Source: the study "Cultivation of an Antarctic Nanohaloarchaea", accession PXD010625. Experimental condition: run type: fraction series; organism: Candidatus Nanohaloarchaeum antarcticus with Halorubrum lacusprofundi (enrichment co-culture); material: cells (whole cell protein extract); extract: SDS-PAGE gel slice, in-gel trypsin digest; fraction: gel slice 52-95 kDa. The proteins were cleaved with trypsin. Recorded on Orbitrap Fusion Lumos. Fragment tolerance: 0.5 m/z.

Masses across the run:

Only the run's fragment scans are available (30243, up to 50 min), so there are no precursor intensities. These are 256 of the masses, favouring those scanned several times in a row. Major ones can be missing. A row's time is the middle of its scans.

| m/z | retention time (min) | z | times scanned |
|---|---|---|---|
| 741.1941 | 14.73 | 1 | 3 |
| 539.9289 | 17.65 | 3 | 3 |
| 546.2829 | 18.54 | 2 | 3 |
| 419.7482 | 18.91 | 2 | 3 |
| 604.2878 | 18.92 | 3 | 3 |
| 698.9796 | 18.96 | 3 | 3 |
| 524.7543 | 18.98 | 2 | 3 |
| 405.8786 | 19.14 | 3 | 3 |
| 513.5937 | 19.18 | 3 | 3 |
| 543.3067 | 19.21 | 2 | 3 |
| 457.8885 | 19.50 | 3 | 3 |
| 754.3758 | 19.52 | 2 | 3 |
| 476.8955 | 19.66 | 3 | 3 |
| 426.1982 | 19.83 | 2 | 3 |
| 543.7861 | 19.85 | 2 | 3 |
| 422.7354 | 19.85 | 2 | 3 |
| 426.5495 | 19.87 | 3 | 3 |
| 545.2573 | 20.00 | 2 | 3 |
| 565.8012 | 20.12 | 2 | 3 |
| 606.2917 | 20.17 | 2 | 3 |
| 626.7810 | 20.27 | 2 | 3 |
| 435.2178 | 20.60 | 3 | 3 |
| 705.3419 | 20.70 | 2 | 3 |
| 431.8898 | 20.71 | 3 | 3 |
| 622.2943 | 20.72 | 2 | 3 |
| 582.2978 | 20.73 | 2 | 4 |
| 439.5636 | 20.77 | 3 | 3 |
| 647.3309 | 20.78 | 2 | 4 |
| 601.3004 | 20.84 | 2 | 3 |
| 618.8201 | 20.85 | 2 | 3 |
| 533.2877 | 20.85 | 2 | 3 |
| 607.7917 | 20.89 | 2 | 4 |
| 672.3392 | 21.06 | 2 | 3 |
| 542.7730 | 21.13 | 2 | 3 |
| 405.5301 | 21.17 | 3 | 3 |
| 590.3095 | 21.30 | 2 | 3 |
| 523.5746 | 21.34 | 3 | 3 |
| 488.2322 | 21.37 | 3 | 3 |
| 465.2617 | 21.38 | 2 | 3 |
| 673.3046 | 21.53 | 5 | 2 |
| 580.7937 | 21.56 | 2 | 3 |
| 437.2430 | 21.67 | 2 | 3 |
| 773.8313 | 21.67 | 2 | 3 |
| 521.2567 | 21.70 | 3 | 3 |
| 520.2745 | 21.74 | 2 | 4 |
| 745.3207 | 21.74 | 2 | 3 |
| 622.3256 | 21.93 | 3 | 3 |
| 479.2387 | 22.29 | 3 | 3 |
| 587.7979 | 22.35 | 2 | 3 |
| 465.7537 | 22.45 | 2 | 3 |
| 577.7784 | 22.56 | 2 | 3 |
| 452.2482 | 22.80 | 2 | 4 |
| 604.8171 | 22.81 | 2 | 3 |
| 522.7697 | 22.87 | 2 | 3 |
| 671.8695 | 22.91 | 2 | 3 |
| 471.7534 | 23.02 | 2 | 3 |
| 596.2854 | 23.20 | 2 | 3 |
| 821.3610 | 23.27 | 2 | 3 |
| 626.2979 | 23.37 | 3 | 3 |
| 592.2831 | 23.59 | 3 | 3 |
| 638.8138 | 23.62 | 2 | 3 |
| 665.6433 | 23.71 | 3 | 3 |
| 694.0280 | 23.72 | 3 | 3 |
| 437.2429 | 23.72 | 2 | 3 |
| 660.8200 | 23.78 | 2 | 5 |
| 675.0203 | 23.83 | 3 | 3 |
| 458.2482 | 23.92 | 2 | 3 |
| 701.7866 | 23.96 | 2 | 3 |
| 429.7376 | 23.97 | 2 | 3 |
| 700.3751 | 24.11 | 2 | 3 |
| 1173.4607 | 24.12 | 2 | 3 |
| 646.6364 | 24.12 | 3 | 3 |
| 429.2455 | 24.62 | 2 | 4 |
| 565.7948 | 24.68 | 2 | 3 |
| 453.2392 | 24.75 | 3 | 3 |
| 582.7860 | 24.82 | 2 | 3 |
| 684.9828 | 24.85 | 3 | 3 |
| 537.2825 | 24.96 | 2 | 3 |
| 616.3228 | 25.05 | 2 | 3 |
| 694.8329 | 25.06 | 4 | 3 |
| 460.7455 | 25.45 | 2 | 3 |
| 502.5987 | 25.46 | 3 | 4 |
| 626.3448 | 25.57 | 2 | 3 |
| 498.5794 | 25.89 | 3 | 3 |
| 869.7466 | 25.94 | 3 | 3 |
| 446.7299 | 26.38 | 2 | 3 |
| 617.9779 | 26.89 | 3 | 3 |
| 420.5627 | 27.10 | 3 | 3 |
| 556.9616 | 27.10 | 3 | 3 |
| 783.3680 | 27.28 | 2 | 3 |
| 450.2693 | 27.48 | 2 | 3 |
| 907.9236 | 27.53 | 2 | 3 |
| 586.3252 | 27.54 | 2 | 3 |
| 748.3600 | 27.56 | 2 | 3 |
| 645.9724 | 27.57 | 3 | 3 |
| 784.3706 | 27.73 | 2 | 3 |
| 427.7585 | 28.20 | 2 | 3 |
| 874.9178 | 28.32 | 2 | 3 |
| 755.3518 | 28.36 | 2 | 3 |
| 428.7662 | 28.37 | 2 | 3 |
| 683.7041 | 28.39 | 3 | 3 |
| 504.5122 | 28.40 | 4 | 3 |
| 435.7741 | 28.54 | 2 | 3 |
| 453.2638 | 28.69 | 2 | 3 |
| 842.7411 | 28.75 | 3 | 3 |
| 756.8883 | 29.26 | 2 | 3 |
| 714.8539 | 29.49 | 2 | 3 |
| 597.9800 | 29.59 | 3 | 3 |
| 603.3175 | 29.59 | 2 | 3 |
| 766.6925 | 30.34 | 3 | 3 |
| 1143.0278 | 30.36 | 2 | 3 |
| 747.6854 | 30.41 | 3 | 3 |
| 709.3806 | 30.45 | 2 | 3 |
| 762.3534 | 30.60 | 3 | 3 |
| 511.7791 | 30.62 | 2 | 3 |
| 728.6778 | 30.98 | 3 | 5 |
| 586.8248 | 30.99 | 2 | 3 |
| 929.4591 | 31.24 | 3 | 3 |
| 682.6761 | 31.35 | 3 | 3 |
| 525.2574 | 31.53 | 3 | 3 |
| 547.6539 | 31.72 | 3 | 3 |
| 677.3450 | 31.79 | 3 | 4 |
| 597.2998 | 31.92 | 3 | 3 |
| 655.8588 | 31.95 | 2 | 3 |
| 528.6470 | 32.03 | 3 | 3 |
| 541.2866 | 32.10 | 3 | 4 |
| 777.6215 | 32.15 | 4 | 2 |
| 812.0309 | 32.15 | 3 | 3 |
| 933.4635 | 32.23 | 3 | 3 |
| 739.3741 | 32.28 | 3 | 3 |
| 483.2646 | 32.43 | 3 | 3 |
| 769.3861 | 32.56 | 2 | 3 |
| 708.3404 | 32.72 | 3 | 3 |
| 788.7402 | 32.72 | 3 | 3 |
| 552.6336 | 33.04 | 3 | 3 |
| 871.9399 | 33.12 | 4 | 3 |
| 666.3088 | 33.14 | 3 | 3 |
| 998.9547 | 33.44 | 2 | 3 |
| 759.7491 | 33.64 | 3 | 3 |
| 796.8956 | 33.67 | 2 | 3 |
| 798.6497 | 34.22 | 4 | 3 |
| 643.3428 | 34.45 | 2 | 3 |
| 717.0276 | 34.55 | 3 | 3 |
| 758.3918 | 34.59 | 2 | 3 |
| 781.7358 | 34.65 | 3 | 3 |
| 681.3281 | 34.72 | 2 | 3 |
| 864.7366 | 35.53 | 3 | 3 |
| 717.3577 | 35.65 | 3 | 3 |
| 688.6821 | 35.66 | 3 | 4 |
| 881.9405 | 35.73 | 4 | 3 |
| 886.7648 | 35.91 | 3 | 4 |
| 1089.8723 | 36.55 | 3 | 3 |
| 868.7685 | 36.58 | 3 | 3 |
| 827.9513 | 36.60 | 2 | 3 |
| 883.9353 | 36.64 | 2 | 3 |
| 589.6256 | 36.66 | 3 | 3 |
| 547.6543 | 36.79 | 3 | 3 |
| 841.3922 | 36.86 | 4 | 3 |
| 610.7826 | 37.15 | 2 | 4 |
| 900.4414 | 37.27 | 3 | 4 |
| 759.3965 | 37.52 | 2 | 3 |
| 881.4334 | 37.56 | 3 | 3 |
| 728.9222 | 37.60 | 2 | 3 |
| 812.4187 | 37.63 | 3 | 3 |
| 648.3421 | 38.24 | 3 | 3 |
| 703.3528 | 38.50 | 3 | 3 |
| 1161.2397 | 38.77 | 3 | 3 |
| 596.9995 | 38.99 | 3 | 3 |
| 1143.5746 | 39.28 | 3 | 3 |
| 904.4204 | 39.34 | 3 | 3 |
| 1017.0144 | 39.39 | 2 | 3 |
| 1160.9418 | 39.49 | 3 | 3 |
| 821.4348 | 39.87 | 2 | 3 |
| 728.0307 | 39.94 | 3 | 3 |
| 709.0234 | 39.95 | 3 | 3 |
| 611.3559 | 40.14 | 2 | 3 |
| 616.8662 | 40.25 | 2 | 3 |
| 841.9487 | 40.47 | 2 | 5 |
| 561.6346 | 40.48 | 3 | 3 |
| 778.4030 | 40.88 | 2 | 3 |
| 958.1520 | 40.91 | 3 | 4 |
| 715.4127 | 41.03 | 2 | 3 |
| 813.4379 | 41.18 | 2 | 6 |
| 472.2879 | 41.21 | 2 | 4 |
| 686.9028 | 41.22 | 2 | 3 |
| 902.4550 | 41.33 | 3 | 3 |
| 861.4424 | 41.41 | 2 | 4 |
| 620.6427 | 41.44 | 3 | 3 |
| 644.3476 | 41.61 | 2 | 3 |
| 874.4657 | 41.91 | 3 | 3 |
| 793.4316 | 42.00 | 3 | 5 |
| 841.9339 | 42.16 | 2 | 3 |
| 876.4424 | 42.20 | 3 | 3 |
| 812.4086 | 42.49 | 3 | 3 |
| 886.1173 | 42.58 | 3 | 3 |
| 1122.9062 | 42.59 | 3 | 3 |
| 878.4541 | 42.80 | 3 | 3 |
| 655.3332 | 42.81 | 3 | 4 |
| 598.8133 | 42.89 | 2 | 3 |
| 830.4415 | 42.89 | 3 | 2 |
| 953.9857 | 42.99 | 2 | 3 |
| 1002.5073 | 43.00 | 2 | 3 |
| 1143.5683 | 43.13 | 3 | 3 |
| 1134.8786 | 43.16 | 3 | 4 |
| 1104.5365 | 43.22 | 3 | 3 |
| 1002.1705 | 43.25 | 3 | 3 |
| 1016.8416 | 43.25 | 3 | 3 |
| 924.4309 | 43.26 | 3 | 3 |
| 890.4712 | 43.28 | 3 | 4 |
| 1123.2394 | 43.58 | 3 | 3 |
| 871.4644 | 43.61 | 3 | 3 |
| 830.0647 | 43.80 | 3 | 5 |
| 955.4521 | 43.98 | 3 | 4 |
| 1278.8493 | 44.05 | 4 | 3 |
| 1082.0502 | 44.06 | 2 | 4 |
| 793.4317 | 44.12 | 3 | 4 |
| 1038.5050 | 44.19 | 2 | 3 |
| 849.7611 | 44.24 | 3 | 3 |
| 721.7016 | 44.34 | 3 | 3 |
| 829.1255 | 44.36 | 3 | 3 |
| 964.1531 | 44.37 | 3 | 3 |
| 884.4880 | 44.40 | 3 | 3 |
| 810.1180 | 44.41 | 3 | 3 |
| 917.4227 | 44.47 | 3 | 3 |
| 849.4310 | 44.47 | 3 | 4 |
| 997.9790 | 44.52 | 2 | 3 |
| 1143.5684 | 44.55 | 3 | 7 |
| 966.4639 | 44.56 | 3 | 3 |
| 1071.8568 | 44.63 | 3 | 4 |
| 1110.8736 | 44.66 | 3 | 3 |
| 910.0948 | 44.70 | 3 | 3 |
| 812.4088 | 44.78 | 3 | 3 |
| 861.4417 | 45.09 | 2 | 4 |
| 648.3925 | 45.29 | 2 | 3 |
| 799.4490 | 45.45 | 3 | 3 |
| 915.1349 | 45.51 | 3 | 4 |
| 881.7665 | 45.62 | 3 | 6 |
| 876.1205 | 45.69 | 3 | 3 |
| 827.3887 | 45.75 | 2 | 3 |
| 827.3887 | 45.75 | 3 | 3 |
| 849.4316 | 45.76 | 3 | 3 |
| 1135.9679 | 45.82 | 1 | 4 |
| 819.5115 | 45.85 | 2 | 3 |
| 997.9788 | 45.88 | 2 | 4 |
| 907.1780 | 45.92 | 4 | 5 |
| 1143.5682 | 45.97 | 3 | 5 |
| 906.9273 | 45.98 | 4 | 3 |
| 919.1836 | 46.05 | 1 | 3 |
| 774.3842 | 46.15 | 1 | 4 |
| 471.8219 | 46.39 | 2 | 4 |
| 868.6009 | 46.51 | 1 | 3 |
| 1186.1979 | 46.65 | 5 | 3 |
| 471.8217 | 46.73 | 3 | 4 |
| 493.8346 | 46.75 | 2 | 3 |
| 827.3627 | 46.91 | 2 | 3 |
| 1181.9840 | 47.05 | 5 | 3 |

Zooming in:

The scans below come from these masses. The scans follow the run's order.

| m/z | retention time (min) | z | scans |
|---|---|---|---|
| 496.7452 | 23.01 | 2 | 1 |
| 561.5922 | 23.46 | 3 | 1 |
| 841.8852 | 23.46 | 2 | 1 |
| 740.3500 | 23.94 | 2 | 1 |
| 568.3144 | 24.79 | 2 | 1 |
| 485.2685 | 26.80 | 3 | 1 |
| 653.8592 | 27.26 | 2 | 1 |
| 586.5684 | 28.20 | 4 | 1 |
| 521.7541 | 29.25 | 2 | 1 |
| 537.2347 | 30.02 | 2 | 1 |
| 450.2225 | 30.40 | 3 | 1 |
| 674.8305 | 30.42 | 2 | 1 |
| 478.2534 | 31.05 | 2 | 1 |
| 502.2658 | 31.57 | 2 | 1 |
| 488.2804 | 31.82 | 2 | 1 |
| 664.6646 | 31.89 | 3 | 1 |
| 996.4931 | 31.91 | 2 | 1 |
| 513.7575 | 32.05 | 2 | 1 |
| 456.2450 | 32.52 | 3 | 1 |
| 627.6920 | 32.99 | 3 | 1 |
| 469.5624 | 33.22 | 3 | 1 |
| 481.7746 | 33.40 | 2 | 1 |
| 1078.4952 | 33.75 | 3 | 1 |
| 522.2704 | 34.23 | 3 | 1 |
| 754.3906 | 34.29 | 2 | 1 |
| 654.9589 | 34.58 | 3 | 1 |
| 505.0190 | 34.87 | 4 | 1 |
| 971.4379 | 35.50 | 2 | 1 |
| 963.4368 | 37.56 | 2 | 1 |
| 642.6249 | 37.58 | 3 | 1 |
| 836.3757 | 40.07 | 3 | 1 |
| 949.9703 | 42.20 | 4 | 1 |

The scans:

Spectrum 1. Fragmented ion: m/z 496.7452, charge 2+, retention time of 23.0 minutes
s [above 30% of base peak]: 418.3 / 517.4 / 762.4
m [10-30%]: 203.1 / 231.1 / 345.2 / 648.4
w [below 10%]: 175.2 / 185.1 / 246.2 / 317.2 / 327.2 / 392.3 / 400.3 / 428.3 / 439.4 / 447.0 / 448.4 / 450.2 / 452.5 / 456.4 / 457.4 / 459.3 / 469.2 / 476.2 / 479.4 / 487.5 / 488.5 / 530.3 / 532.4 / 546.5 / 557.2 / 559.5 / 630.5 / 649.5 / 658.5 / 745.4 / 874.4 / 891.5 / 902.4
Fragment ions:
175.2,y1
246.2,y2
418.3,y4
517.4,y5
648.4,y6
762.4,y7
891.5,y8
231.1,b2
345.2,b3
476.2,b4
400.3,y4-H2O
745.4,y7-NH3
874.4,y8-NH3
327.2,b3-H2O
557.2,b5-H2O
203.1,a2
649.5,y6 iso1
Peptide: TENMVTAAR
Reliability: 0.99

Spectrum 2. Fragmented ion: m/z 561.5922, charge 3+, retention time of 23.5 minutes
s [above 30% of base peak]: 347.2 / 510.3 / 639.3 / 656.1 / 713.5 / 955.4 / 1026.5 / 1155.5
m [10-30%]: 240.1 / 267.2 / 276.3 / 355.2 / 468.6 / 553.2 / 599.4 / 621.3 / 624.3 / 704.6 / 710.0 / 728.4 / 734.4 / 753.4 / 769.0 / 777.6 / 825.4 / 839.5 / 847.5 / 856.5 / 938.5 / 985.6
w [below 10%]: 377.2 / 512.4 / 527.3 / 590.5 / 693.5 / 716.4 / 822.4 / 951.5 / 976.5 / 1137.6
Fragment ions:
276.3,y2
347.2,y3
510.3,y4
639.3,y5
825.4,y7
599.4,y10²⁺
656.1,y11²⁺
713.5,y12²⁺
777.6,y13²⁺
621.3,y5-H2O
693.5,y6-NH3
512.4,y9-H2O²⁺
590.5,y10-H2O²⁺
240.1,b2-H2O
355.2,b3-H2O
624.3,b5-H2O
753.4,b6-H2O
955.4,b8-H2O
1026.5,b9-H2O
1155.5,b10-H2O
704.6,b12²⁺ or y12-H2O²⁺
Peptide: EQDLRESDAEYATR
Reliability: 0.99

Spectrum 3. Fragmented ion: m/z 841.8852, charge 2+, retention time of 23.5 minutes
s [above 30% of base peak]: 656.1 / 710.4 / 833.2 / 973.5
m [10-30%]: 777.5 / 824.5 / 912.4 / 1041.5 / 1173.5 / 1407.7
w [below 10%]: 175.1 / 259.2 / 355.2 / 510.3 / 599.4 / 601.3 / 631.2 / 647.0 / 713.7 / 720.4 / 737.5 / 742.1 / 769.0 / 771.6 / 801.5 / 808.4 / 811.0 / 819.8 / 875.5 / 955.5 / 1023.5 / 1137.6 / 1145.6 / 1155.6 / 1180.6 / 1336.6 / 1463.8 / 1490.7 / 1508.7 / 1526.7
The same neutral mass as scan 2, at another charge and at about the same time. The peaks in common include scan 2's y4, y10²⁺, y11²⁺, y12²⁺ and y13²⁺.
Fragment ions:
175.1,y1
510.3,y4
710.4,y6
912.4,y8
1041.5,y9
599.4,y10²⁺
656.1,y11²⁺
713.7,y12²⁺
777.5,y13²⁺
771.6,b6
973.5,b8
1173.5,b10
1336.6,b11
1508.7,b13
259.2,y2-NH3
808.4,y7-NH3
1023.5,y9-H2O
1180.6,y10-NH3
647.0,y11-H2O²⁺
355.2,b3-H2O
955.5,b8-H2O
1155.6,b10-H2O
1490.7,b13-H2O
1145.6,a10
1407.7,b12 or y12-H2O
833.2,p-H2O²⁺
Peptide: EQDLRESDAEYATR
Reliability: 0.99

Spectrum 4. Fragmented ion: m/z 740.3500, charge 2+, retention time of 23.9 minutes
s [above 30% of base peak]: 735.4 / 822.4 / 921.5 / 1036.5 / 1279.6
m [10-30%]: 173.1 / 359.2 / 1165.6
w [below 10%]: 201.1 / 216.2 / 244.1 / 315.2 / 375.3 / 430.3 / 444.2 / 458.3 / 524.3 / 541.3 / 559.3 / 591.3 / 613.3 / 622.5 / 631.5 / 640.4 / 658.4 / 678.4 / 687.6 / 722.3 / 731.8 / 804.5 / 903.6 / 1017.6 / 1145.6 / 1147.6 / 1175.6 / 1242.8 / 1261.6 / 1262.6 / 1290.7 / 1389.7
Fragment ions:
375.3,y3
591.3,y5
678.4,y6
735.4,y7
822.4,y8
921.5,y9
1036.5,y10
1165.6,y11
1279.6,y12
201.1,b2
315.2,b3
444.2,b4
559.3,b5
658.4,b6
359.2,y7-H2O²⁺
804.5,y8-H2O
903.6,y9-H2O
1147.6,y11-H2O
1261.6,y12-H2O
1262.6,y12-NH3
541.3,b5-H2O
1175.6,b12-NH3
173.1,a2
Peptide: TVNEDVSGSSESIR
Reliability: 0.99

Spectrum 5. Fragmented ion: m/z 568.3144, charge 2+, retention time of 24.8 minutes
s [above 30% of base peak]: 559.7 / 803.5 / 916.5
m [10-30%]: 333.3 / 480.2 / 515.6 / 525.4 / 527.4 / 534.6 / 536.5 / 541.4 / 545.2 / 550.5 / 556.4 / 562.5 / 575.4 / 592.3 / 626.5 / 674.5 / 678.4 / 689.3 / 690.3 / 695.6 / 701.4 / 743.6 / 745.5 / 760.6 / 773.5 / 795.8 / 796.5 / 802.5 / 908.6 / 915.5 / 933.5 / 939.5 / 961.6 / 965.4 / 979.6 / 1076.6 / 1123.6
Fragment ions:
333.3,y3
745.5,y7
908.6,y8
979.6,y9
575.4,b5
674.5,b6
803.5,b7
961.6,b9
933.5,a9
559.7,p-H2O²⁺
Peptide: RAYLAVESAR
Reliability: 0.95

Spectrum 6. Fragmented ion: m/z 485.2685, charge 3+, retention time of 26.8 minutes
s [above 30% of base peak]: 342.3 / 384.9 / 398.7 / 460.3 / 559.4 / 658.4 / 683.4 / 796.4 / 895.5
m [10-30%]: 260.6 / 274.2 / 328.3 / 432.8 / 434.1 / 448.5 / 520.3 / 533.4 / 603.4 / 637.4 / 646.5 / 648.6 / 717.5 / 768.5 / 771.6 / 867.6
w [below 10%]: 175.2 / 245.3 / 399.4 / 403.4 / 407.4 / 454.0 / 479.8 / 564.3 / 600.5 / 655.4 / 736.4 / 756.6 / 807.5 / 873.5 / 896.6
Fragment ions:
175.2,y1
274.2,y2
403.4,y3
460.3,y4
559.4,y5
658.4,y6
771.6,y7
520.3,b4
683.4,b5
342.3,b5²⁺
796.4,b6
398.7,b6²⁺
895.5,b7
448.5,b7²⁺
655.4,a5
896.6,b7 iso1
Peptide: HRPEYIVVGEVR
Reliability: 0.99

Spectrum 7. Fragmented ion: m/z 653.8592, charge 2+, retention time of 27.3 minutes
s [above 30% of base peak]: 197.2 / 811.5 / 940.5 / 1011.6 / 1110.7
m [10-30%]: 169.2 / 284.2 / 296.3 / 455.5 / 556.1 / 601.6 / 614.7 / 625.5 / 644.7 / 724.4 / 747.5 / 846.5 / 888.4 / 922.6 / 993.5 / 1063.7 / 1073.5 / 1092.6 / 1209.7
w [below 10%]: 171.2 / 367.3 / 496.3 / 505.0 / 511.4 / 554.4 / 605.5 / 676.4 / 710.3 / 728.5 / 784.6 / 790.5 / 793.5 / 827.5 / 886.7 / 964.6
Fragment ions:
284.2,y2
511.4,y4
625.5,y5
724.4,y6
811.5,y7
940.5,y8
1011.6,y9
1110.7,y10
556.1,y10²⁺
1209.7,y11
605.5,y11²⁺
197.2,b2
296.3,b3
367.3,b4
496.3,b5
793.5,y7-H2O
922.6,y8-H2O
993.5,y9-H2O
1092.6,y10-H2O
169.2,a2
Peptide: PVVAESVNQVHK
Reliability: 0.99

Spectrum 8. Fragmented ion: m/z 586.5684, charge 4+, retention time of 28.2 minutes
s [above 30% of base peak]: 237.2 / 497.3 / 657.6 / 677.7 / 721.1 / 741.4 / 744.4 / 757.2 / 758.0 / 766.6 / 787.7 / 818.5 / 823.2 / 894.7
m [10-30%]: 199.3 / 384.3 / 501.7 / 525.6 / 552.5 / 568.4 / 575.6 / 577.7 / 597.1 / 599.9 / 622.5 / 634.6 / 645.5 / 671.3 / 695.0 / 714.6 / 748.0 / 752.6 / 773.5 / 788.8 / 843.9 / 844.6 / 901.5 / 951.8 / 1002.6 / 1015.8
Fragment ions:
645.5,y5
773.5,y6
844.6,y7
901.5,y8
1002.6,y9
552.5,y10²⁺
695.0,y13²⁺
787.7,y15²⁺
525.6,y15³⁺
843.9,y16²⁺
894.7,y17²⁺
597.1,y17³⁺
634.6,y18³⁺
1015.8,y19²⁺
677.7,y19³⁺
744.4,y21³⁺
657.6,b6
671.3,b13²⁺
752.6,b7-H2O
741.4,b15-H2O²⁺
Peptide: IAEELTLGKEGVTTGAQNDIKR
Reliability: 0.99

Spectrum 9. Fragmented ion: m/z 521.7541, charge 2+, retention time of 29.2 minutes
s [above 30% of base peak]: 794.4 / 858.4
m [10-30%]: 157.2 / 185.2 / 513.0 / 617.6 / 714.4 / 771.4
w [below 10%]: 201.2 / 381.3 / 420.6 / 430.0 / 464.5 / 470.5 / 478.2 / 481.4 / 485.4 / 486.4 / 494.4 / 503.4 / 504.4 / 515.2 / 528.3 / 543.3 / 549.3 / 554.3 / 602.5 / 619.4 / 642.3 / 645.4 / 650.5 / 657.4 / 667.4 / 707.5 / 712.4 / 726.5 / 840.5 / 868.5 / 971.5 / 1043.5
Fragment ions:
381.3,y3
528.3,y4
714.4,y5
771.4,y6
858.4,y7
971.5,y8
185.2,b2
515.2,b5
840.5,y7-H2O
645.4,b6-NH3
157.2,a2
868.5,a8
513.0,p-H2O²⁺
Peptide: ALSGWM[+15.9949]AYK
Reliability: 0.99

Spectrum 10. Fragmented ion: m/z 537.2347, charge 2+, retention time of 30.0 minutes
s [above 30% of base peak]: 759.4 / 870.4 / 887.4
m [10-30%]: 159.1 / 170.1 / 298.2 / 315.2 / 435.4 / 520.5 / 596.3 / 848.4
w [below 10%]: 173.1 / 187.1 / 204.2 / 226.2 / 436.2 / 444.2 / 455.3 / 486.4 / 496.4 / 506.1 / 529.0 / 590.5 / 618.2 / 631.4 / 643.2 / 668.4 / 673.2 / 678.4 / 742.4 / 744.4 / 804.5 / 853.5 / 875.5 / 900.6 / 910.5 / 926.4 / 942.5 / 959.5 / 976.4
Fragment ions:
596.3,y4
759.4,y5
887.4,y6
444.2,y6²⁺
315.2,b2
742.4,y5-NH3
870.4,y6-NH3
298.2,b2-NH3
Peptide: WQYC[+57.0215]FNR
Reliability: 0.98

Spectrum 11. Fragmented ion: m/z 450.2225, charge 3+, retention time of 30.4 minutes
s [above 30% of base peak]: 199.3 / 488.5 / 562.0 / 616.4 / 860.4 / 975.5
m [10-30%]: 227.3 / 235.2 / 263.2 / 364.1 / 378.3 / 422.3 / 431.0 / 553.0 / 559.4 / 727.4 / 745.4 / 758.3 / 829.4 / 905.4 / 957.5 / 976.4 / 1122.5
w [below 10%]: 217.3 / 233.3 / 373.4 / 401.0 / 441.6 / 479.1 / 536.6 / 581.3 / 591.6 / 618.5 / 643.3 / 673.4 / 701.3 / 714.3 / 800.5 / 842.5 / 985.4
Fragment ions:
422.3,y4
559.4,y5
616.4,y6
745.4,y7
373.4,y7²⁺
860.4,y8
431.0,y8²⁺
975.5,y9
488.5,y9²⁺
1122.5,y10
562.0,y10²⁺
618.5,y11²⁺
227.3,b2
727.4,y7-H2O
842.5,y8-H2O
957.5,y9-H2O
553.0,y10-H2O²⁺
199.3,a2
976.4,y9 iso1
Peptide: LIFDDEGHGFAK
Reliability: 0.99

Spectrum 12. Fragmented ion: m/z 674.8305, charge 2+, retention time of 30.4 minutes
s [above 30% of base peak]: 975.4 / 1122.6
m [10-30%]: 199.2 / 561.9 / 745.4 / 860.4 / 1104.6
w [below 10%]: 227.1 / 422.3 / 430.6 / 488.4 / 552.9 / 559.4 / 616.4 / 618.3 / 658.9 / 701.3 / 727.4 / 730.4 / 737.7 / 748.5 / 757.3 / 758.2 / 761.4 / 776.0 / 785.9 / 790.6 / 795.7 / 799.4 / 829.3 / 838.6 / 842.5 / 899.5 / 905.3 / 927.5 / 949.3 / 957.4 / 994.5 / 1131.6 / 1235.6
Same neutral mass as scan 11, at another charge and at about the same time. Shared peaks include that scan's y6, y7, y8, y9, y9²⁺, y10, y10²⁺ and y11²⁺.
Fragment ions:
422.3,y4
559.4,y5
616.4,y6
745.4,y7
860.4,y8
975.4,y9
488.4,y9²⁺
1122.6,y10
561.9,y10²⁺
1235.6,y11
618.3,y11²⁺
227.1,b2
927.5,b8
1131.6,b10
727.4,y7-H2O
842.5,y8-H2O
957.4,y9-H2O
1104.6,y10-H2O
199.2,a2
899.5,a8
Peptide: LIFDDEGHGFAK
Reliability: 0.99

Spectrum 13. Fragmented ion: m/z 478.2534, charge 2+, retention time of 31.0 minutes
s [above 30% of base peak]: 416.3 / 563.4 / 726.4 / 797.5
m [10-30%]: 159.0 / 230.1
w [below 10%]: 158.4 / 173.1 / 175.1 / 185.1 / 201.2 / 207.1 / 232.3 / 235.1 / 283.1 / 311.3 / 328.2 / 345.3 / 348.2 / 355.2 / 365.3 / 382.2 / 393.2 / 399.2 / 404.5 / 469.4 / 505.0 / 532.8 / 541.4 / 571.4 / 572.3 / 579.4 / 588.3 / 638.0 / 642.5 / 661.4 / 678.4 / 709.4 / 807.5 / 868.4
Fragment ions:
175.1,y1
232.3,y2
345.3,y3
416.3,y4
563.4,y5
726.4,y6
797.5,y7
868.4,y8
159.0,b2
230.1,b3
393.2,b4
328.2,y3-NH3
709.4,y6-NH3
365.3,a4
469.4,p-H2O²⁺
Peptide: SAAYFALGR
Reliability: 0.99

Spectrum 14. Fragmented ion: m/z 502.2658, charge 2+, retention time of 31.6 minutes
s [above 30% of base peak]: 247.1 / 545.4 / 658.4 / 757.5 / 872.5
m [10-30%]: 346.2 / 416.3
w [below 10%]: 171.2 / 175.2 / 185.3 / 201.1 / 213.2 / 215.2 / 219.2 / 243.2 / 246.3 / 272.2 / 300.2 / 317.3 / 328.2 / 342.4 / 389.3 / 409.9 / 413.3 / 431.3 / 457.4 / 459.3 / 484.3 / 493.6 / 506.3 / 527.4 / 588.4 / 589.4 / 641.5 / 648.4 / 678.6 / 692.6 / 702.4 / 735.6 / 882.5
Fragment ions:
175.2,y1
246.3,y2
317.3,y3
416.3,y4
545.4,y5
658.4,y6
757.5,y7
872.5,y8
247.1,b2
346.2,b3
459.3,b4
588.4,b5
300.2,y3-NH3
527.4,y5-H2O
641.5,y6-NH3
328.2,b3-H2O
219.2,a2
431.3,a4
Peptide: MDVLEVAAR
Reliability: 0.99

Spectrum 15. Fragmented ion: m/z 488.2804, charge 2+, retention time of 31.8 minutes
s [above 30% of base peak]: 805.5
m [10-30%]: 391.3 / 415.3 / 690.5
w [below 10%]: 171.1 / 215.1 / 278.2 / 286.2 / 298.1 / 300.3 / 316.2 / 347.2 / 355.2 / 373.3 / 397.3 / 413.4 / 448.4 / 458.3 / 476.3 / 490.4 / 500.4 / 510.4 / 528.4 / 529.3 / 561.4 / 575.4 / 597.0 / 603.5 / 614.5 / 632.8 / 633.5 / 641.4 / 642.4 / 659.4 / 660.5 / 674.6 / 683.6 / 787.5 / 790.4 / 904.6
Fragment ions:
278.2,y2
391.3,y3
490.4,y4
603.5,y5
690.5,y6
805.5,y7
904.6,y8
171.1,b2
286.2,b3
787.5,y7-H2O
355.2,b4-H2O
458.3,a5
Peptide: AVDSIVLMK
Reliability: 0.99

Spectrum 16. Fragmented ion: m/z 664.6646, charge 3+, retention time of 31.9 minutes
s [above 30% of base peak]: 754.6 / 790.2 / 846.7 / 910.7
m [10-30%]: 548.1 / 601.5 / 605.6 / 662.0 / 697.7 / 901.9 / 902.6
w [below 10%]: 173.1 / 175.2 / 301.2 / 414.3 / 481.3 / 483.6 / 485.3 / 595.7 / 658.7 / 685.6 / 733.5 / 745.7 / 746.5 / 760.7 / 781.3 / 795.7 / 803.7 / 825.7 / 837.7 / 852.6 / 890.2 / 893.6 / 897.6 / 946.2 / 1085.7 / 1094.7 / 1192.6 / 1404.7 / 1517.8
Fragment ions:
175.2,y1
483.6,y8²⁺
1094.7,y9
548.1,y9²⁺
605.6,y10²⁺
662.0,y11²⁺
697.7,y12²⁺
754.6,y13²⁺
790.2,y14²⁺
846.7,y15²⁺
910.7,y16²⁺
946.2,y17²⁺
173.1,b2
301.2,b3
414.3,b4
1192.6,y10-NH3
837.7,y15-H2O²⁺
601.5,y16-H2O³⁺
901.9,y16-H2O²⁺ or y16-NH3²⁺
658.7,p-H2O³⁺
Peptide: TAQLANALDEYGIERGDR
Reliability: 0.99

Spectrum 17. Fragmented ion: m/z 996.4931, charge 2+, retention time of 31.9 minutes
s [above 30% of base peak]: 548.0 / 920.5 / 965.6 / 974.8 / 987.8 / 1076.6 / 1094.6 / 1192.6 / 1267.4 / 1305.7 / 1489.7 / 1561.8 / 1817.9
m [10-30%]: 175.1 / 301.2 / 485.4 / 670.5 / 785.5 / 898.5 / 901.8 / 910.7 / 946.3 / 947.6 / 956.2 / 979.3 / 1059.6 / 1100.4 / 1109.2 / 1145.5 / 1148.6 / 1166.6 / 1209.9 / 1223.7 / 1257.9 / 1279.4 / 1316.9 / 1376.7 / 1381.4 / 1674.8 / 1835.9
Same neutral mass as scan 16, at another charge and at about the same time. Recurring here: scan 16's b3, y1, y9, y9²⁺, y16²⁺ and y17²⁺.
Fragment ions:
175.1,y1
965.6,y8
1094.6,y9
548.0,y9²⁺
910.7,y16²⁺
946.3,y17²⁺
301.2,b3
485.4,b5
670.5,b7
898.5,b9
1489.7,b14
1817.9,b17
785.5,y7-NH3
947.6,y8-H2O
1192.6,y10-NH3
1305.7,y11-NH3
1376.7,y12-NH3
1561.8,y14-NH3
1674.8,y15-NH3
987.8,p-H2O²⁺
Peptide: TAQLANALDEYGIERGDR
Reliability: 0.99

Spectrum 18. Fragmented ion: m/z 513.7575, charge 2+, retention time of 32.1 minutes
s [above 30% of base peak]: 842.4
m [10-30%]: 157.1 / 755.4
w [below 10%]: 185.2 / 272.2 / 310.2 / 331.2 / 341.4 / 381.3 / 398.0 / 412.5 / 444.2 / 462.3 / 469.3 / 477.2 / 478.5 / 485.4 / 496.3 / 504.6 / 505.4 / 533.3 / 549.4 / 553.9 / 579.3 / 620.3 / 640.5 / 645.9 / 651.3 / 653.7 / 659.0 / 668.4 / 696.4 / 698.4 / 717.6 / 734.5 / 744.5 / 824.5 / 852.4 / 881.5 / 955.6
Against scan 9, this peptide measures about 15.99 Da lighter. Shared peaks include that scan's b2 and y3. Shifted by that mass: scan 9's y5 to 698.4, y6 to 755.4, y7 to 842.4, y8 to 955.6.
Fragment ions:
310.2,y2
381.3,y3
698.4,y5
755.4,y6
842.4,y7
955.6,y8
185.2,b2
272.2,b3
824.5,y7-H2O
157.1,a2
852.4,a8
Peptide: ALSGWMAYK
Reliability: 0.99

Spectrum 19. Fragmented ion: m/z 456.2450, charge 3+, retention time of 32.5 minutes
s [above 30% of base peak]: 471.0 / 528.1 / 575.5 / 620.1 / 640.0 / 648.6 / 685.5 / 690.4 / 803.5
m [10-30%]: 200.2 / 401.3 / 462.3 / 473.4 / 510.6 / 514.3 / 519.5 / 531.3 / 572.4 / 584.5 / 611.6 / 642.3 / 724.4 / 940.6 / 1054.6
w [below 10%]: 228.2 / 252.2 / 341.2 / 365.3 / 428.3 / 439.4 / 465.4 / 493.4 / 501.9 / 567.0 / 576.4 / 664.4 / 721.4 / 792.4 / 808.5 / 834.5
Fragment ions:
462.3,y3
575.5,y4
690.4,y5
803.5,y6
940.6,y7
471.0,y7²⁺
1054.6,y8
528.1,y8²⁺
584.5,y9²⁺
620.1,y10²⁺
648.6,y11²⁺
200.2,b3
792.4,b8
576.4,y4 iso1
Peptide: AGALNHLDIWTR
Reliability: 0.99

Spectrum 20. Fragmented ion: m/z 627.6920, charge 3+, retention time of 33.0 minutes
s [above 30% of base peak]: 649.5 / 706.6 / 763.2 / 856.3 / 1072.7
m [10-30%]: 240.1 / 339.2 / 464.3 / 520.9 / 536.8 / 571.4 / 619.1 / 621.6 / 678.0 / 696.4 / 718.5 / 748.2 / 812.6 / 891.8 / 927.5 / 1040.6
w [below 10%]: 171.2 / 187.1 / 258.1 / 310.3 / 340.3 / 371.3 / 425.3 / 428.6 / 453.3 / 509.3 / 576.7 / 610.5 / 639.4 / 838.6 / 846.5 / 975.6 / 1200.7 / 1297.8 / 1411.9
Fragment ions:
718.5,y6
846.5,y7
975.6,y8
1072.7,y9
536.8,y9²⁺
1200.7,y11
1297.8,y12
649.5,y12²⁺
678.0,y13²⁺
1411.9,y14
706.6,y14²⁺
763.2,y15²⁺
812.6,y16²⁺
856.3,y17²⁺
571.4,y17³⁺
891.8,y18²⁺
171.2,b2
258.1,b3
240.1,b3-H2O
339.2,b4-H2O
Peptide: VASVLGGPGAPEKPLSFVR
Reliability: 0.99

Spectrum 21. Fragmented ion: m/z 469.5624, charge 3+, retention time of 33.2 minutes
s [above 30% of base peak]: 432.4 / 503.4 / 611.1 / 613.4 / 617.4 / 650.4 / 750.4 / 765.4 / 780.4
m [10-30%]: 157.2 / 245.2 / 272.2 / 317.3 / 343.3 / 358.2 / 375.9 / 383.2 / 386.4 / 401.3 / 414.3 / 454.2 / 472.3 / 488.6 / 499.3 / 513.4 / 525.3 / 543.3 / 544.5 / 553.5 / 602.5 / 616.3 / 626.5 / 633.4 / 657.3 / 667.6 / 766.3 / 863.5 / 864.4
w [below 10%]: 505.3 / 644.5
Fragment ions:
317.3,y3
432.4,y4
503.4,y5
650.4,y6
765.4,y7
272.2,b3
401.3,b4
472.3,b5
543.3,b6
488.6,b10²⁺
414.3,y4-H2O
633.4,y6-NH3
454.2,b5-H2O
525.3,b6-H2O
383.2,y7²⁺ or b4-H2O
544.5,b6 iso1
766.3,y7 iso1
Peptide: EAAEAAVDFADGLK
Reliability: 0.99

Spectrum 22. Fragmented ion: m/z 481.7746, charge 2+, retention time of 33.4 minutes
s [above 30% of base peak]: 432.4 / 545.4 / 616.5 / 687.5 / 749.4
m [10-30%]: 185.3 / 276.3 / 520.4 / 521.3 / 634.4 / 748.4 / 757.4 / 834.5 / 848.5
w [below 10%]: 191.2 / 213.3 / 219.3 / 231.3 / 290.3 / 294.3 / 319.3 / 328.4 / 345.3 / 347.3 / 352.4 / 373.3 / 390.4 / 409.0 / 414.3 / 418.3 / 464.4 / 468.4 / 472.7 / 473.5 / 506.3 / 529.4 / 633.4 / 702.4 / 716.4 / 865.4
Fragment ions:
345.3,y3
432.4,y4
545.4,y5
616.5,y6
687.5,y7
834.5,y8
276.3,b3
347.3,b4
418.3,b5
328.4,y3-NH3
414.3,y4-H2O
319.3,a4
390.4,a5
Peptide: GAFAALSLGR
Reliability: 0.98

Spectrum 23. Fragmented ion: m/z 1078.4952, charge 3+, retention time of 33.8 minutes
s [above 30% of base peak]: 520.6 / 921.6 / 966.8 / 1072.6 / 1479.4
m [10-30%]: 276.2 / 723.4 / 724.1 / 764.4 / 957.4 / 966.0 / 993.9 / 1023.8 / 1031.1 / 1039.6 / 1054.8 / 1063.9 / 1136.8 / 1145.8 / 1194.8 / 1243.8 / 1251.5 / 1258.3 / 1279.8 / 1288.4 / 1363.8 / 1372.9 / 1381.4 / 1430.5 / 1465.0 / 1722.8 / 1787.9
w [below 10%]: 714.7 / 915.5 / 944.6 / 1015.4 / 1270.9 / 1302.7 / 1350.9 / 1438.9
Fragment ions:
276.2,y2
1039.6,y8
520.6,y8²⁺
723.4,y11²⁺
966.0,y15²⁺
1023.8,y16²⁺
1145.8,y18²⁺
764.4,y18³⁺
1288.4,y21²⁺
1381.4,y22²⁺
1438.9,y23²⁺
1054.8,y26³⁺
1302.7,b12
1787.9,b16
1479.4,b25²⁺
957.4,y15-H2O²⁺ or y15-NH3²⁺
1031.1,y25³⁺ or b18-H2O²⁺
Peptide: AALTDWGLDEDDIRTDQYDVRESYETR via the M+1 peak
Reliability: 0.90

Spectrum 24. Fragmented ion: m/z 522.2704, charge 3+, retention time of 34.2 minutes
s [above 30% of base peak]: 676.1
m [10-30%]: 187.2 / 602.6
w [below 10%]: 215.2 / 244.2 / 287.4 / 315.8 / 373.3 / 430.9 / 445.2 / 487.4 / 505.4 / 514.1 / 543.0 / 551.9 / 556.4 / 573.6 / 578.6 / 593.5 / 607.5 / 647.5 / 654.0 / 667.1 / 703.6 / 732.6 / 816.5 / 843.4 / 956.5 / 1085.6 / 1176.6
Fragment ions:
573.6,y4
373.3,y5²⁺
487.4,y7²⁺
551.9,y8²⁺
602.6,y9²⁺
676.1,y10²⁺
732.6,y11²⁺
215.2,b2
843.4,y6-NH3
667.1,y10-H2O²⁺
187.2,a2
Peptide: TLFTEIDD[+57.0215]LRER
Reliability: 0.55
Other candidates: TLFTEIDDLRE[+57.0215]R [0.10]; TLFTEID[+57.0215]DLRER [0.05]

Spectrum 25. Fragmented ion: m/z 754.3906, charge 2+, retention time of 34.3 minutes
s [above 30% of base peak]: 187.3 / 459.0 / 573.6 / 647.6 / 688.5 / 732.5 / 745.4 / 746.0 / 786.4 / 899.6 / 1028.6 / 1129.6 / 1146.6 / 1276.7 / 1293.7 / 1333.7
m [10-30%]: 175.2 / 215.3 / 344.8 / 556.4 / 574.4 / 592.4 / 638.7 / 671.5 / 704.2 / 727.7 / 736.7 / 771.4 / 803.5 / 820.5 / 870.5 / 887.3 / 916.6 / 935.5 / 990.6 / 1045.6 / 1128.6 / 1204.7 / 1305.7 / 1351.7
Fragment ions:
175.2,y1
688.5,y5
803.5,y6
916.6,y7
459.0,y7²⁺
1045.6,y8
1146.6,y9
1293.7,y10
647.6,y10²⁺
704.2,y11²⁺
215.3,b2
592.4,b5
820.5,b7
935.5,b8
1204.7,b10
1333.7,b11
556.4,y4-NH3
671.5,y5-NH3
786.4,y6-NH3
899.6,y7-NH3
1028.6,y8-NH3
1128.6,y9-H2O
1129.6,y9-NH3
1276.7,y10-NH3
187.3,a2
1305.7,a11
573.6,y4 or y9²⁺
745.4,p-H2O²⁺
Peptide: TLFTEIDDLRER
Reliability: 0.99

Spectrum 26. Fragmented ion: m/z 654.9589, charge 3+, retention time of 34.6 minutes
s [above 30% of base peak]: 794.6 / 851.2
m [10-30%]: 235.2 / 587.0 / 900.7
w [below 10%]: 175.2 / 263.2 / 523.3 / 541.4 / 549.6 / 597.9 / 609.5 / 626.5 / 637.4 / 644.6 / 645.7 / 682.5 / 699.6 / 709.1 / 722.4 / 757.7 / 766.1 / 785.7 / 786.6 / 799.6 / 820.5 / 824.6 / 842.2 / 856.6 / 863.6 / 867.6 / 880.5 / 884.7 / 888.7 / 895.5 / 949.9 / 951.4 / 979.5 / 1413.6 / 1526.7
Fragment ions:
175.2,y1
722.4,y5
587.0,y9²⁺
644.6,y10²⁺
709.1,y11²⁺
766.1,y12²⁺
794.6,y13²⁺
851.2,y14²⁺
900.7,y15²⁺
263.2,b2
951.4,y7-NH3
235.2,a2
Peptide: YVLGNEDGFMDEFRDR
Reliability: 0.98

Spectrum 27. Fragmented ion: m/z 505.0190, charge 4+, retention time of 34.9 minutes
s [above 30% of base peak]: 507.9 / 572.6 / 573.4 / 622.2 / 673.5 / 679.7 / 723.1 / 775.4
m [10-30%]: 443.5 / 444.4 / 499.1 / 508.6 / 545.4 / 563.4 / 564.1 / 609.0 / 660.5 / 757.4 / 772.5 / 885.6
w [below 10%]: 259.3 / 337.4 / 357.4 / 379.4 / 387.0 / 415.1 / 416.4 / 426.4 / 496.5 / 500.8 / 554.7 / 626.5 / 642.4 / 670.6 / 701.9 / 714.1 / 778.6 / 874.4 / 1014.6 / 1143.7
Fragment ions:
416.4,y3
545.4,y4
673.5,y5
337.4,y5²⁺
772.5,y6
387.0,y6²⁺
885.6,y7
443.5,y7²⁺
1014.6,y8
507.9,y8²⁺
1143.7,y9
572.6,y9²⁺
622.2,y10²⁺
415.1,y10³⁺
679.7,y11²⁺
723.1,y12²⁺
554.7,y14³⁺
357.4,b3
444.4,b4
660.5,b6
775.4,b7
874.4,b8
499.1,y8-H2O²⁺
563.4,y9-H2O²⁺
670.6,y11-H2O²⁺
714.1,y12-H2O²⁺
778.6,y13-H2O²⁺
426.4,b4-H2O
642.4,b6-H2O
757.4,b7-H2O
500.8,p-H2O⁴⁺
Peptide: SRLSESDVEEIVKEIQR
Reliability: 0.99

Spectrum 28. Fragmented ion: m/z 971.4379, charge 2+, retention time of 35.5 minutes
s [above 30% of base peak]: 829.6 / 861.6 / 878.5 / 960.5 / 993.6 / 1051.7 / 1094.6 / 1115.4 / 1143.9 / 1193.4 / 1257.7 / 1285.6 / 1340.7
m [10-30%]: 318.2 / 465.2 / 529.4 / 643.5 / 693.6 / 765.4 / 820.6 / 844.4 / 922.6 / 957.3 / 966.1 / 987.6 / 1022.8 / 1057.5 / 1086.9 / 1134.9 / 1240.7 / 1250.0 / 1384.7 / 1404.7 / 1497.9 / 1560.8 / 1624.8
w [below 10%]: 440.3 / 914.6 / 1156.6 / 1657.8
Fragment ions:
765.4,y6
878.5,y7
993.6,y8
1094.6,y9
1257.7,y10
1404.7,y11
1624.8,y13
861.6,y14²⁺
318.2,b3
1240.7,y10-NH3
Peptide: GYPGYM[+15.9949]YTDLANLYER
Reliability: 0.99

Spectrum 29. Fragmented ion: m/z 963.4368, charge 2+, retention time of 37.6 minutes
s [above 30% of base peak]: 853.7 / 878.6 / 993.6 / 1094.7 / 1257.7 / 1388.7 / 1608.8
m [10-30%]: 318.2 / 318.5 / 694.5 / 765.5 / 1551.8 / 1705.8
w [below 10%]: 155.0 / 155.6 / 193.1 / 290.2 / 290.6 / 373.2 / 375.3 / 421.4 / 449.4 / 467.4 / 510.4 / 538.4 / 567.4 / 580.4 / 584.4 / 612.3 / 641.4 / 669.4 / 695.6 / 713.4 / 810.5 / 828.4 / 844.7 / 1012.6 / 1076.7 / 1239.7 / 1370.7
Relative to scan 28, this peptide measures about 16.00 Da lighter. Shared peaks include that scan's b3, y6, y7, y8, y9 and y10. Moved by the same mass, divided by the ion's charge: scan 28's y11 to 1388.7, y13 to 1608.8, y14²⁺ to 853.7.
Fragment ions:
467.4,y3
580.4,y4
694.5,y5
765.5,y6
878.6,y7
993.6,y8
1094.7,y9
1257.7,y10
1388.7,y11
1551.8,y12
1608.8,y13
1705.8,y14
853.7,y14²⁺
318.2,b3
375.3,b4
538.4,b5
669.4,b6
449.4,y3-H2O
1076.7,y9-H2O
1239.7,y10-H2O
1370.7,y11-H2O
193.1,a2
290.2,a3
510.4,a5
641.4,a6
695.6,y5 iso1
Peptide: GYPGYMYTDLANLYER
Reliability: 0.99

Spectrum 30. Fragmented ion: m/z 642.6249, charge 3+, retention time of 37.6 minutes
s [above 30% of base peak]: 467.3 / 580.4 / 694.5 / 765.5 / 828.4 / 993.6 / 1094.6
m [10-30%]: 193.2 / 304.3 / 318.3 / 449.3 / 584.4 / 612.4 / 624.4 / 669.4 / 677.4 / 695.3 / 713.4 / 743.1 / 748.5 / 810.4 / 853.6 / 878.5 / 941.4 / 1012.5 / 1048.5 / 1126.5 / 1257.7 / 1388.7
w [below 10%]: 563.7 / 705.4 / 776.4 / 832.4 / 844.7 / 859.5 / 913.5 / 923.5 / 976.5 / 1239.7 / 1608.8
The same neutral mass as scan 29, in a different charge state and at about the same time. Recurring here: scan 29's y6, y7, y8, y9, y10, y11, y13 and y14²⁺.
Fragment ions:
304.3,y2
467.3,y3
580.4,y4
694.5,y5
765.5,y6
878.5,y7
993.6,y8
1094.6,y9
1257.7,y10
1388.7,y11
776.4,y12²⁺
1608.8,y13
853.6,y14²⁺
318.3,b3
669.4,b6
832.4,b7
1048.5,b9
449.3,y3-H2O
677.4,y5-NH3
748.5,y6-NH3
976.5,y8-NH3
1239.7,y10-H2O
844.7,y14-H2O²⁺
193.2,a2
695.3,y5 iso1
Peptide: GYPGYMYTDLANLYER
Reliability: 0.90

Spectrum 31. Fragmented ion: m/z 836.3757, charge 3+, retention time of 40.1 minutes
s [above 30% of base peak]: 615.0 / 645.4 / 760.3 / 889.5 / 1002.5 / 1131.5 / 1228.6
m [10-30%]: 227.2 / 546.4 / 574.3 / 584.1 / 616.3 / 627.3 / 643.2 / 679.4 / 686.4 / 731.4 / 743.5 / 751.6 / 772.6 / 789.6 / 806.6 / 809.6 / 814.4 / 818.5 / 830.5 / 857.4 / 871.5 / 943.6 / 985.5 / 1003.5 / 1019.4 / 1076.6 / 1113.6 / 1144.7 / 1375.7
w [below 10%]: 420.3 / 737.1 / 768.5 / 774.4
Fragment ions:
420.3,y4
645.4,y6
760.3,y7
889.5,y8
1002.5,y9
1131.5,y10
1228.6,y11
615.0,y11²⁺
1375.7,y12
627.3,y6-H2O
1113.6,y10-H2O
679.4,y12-H2O²⁺
857.4,b8-NH3
985.5,y9-NH3 or b9-H2O
830.5,p-H2O³⁺
Peptide: GNEMTEVLEEFPELEDPQTGDK
Reliability: 0.90

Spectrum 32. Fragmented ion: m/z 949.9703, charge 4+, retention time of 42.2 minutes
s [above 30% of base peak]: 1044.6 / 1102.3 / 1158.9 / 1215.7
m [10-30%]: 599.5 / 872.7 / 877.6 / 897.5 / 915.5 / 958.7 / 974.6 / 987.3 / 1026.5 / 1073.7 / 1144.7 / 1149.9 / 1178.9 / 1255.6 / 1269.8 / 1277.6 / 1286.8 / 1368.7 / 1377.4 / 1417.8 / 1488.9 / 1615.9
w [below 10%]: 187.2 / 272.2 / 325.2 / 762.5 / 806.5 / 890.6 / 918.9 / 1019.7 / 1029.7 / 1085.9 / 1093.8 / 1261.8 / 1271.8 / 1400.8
Fragment ions:
599.5,y5
762.5,y6
890.6,y7
1019.7,y8
1269.8,y10
1400.8,y11
872.7,y14²⁺
958.7,y16²⁺
987.3,y17²⁺
1044.6,y18²⁺
1102.3,y19²⁺
1158.9,y20²⁺
1271.8,y22²⁺
1377.4,y24²⁺
918.9,y24³⁺
272.2,b3
915.5,b9
1255.6,b12
1368.7,b13
325.2,b4-H2O
897.5,b9-H2O
1026.5,b10-H2O
Peptide: TIGADVDGWEPNLILDDGGDLTEMLHEKYPEILK
Reliability: 0.99

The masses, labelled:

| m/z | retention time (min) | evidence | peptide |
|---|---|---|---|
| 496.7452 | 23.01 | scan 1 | TENMVTAAR |
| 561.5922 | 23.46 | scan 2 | EQDLRESDAEYATR |
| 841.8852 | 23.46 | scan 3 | EQDLRESDAEYATR |
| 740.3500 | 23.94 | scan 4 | TVNEDVSGSSESIR |
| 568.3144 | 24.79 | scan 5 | RAYLAVESAR |
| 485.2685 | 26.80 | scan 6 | HRPEYIVVGEVR |
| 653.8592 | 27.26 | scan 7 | PVVAESVNQVHK |
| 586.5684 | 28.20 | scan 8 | IAEELTLGKEGVTTGAQNDIKR |
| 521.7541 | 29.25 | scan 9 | ALSGWM[+15.9949]AYK |
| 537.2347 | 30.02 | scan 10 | WQYC[+57.0215]FNR |
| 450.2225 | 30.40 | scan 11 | LIFDDEGHGFAK |
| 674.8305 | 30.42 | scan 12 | LIFDDEGHGFAK |
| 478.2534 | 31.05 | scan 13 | SAAYFALGR |
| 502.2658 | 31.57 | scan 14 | MDVLEVAAR |
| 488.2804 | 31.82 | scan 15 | AVDSIVLMK |
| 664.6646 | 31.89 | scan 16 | TAQLANALDEYGIERGDR |
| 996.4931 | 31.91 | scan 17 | TAQLANALDEYGIERGDR |
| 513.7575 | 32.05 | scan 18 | ALSGWMAYK |
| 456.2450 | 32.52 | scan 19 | AGALNHLDIWTR |
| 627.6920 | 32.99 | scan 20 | VASVLGGPGAPEKPLSFVR |
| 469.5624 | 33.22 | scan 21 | EAAEAAVDFADGLK |
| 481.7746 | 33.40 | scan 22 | GAFAALSLGR |
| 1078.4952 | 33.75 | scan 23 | AALTDWGLDEDDIRTDQYDVRESYETR via the M+1 peak |
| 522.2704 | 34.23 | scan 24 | TLFTEIDD[+57.0215]LRER (uncertain) |
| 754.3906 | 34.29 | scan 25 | TLFTEIDDLRER |
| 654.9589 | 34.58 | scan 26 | YVLGNEDGFMDEFRDR |
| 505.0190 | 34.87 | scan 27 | SRLSESDVEEIVKEIQR |
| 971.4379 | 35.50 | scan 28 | GYPGYM[+15.9949]YTDLANLYER |
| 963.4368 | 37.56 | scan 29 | GYPGYMYTDLANLYER |
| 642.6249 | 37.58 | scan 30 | GYPGYMYTDLANLYER |
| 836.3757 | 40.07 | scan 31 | GNEMTEVLEEFPELEDPQTGDK |
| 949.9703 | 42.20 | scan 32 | TIGADVDGWEPNLILDDGGDLTEMLHEKYPEILK |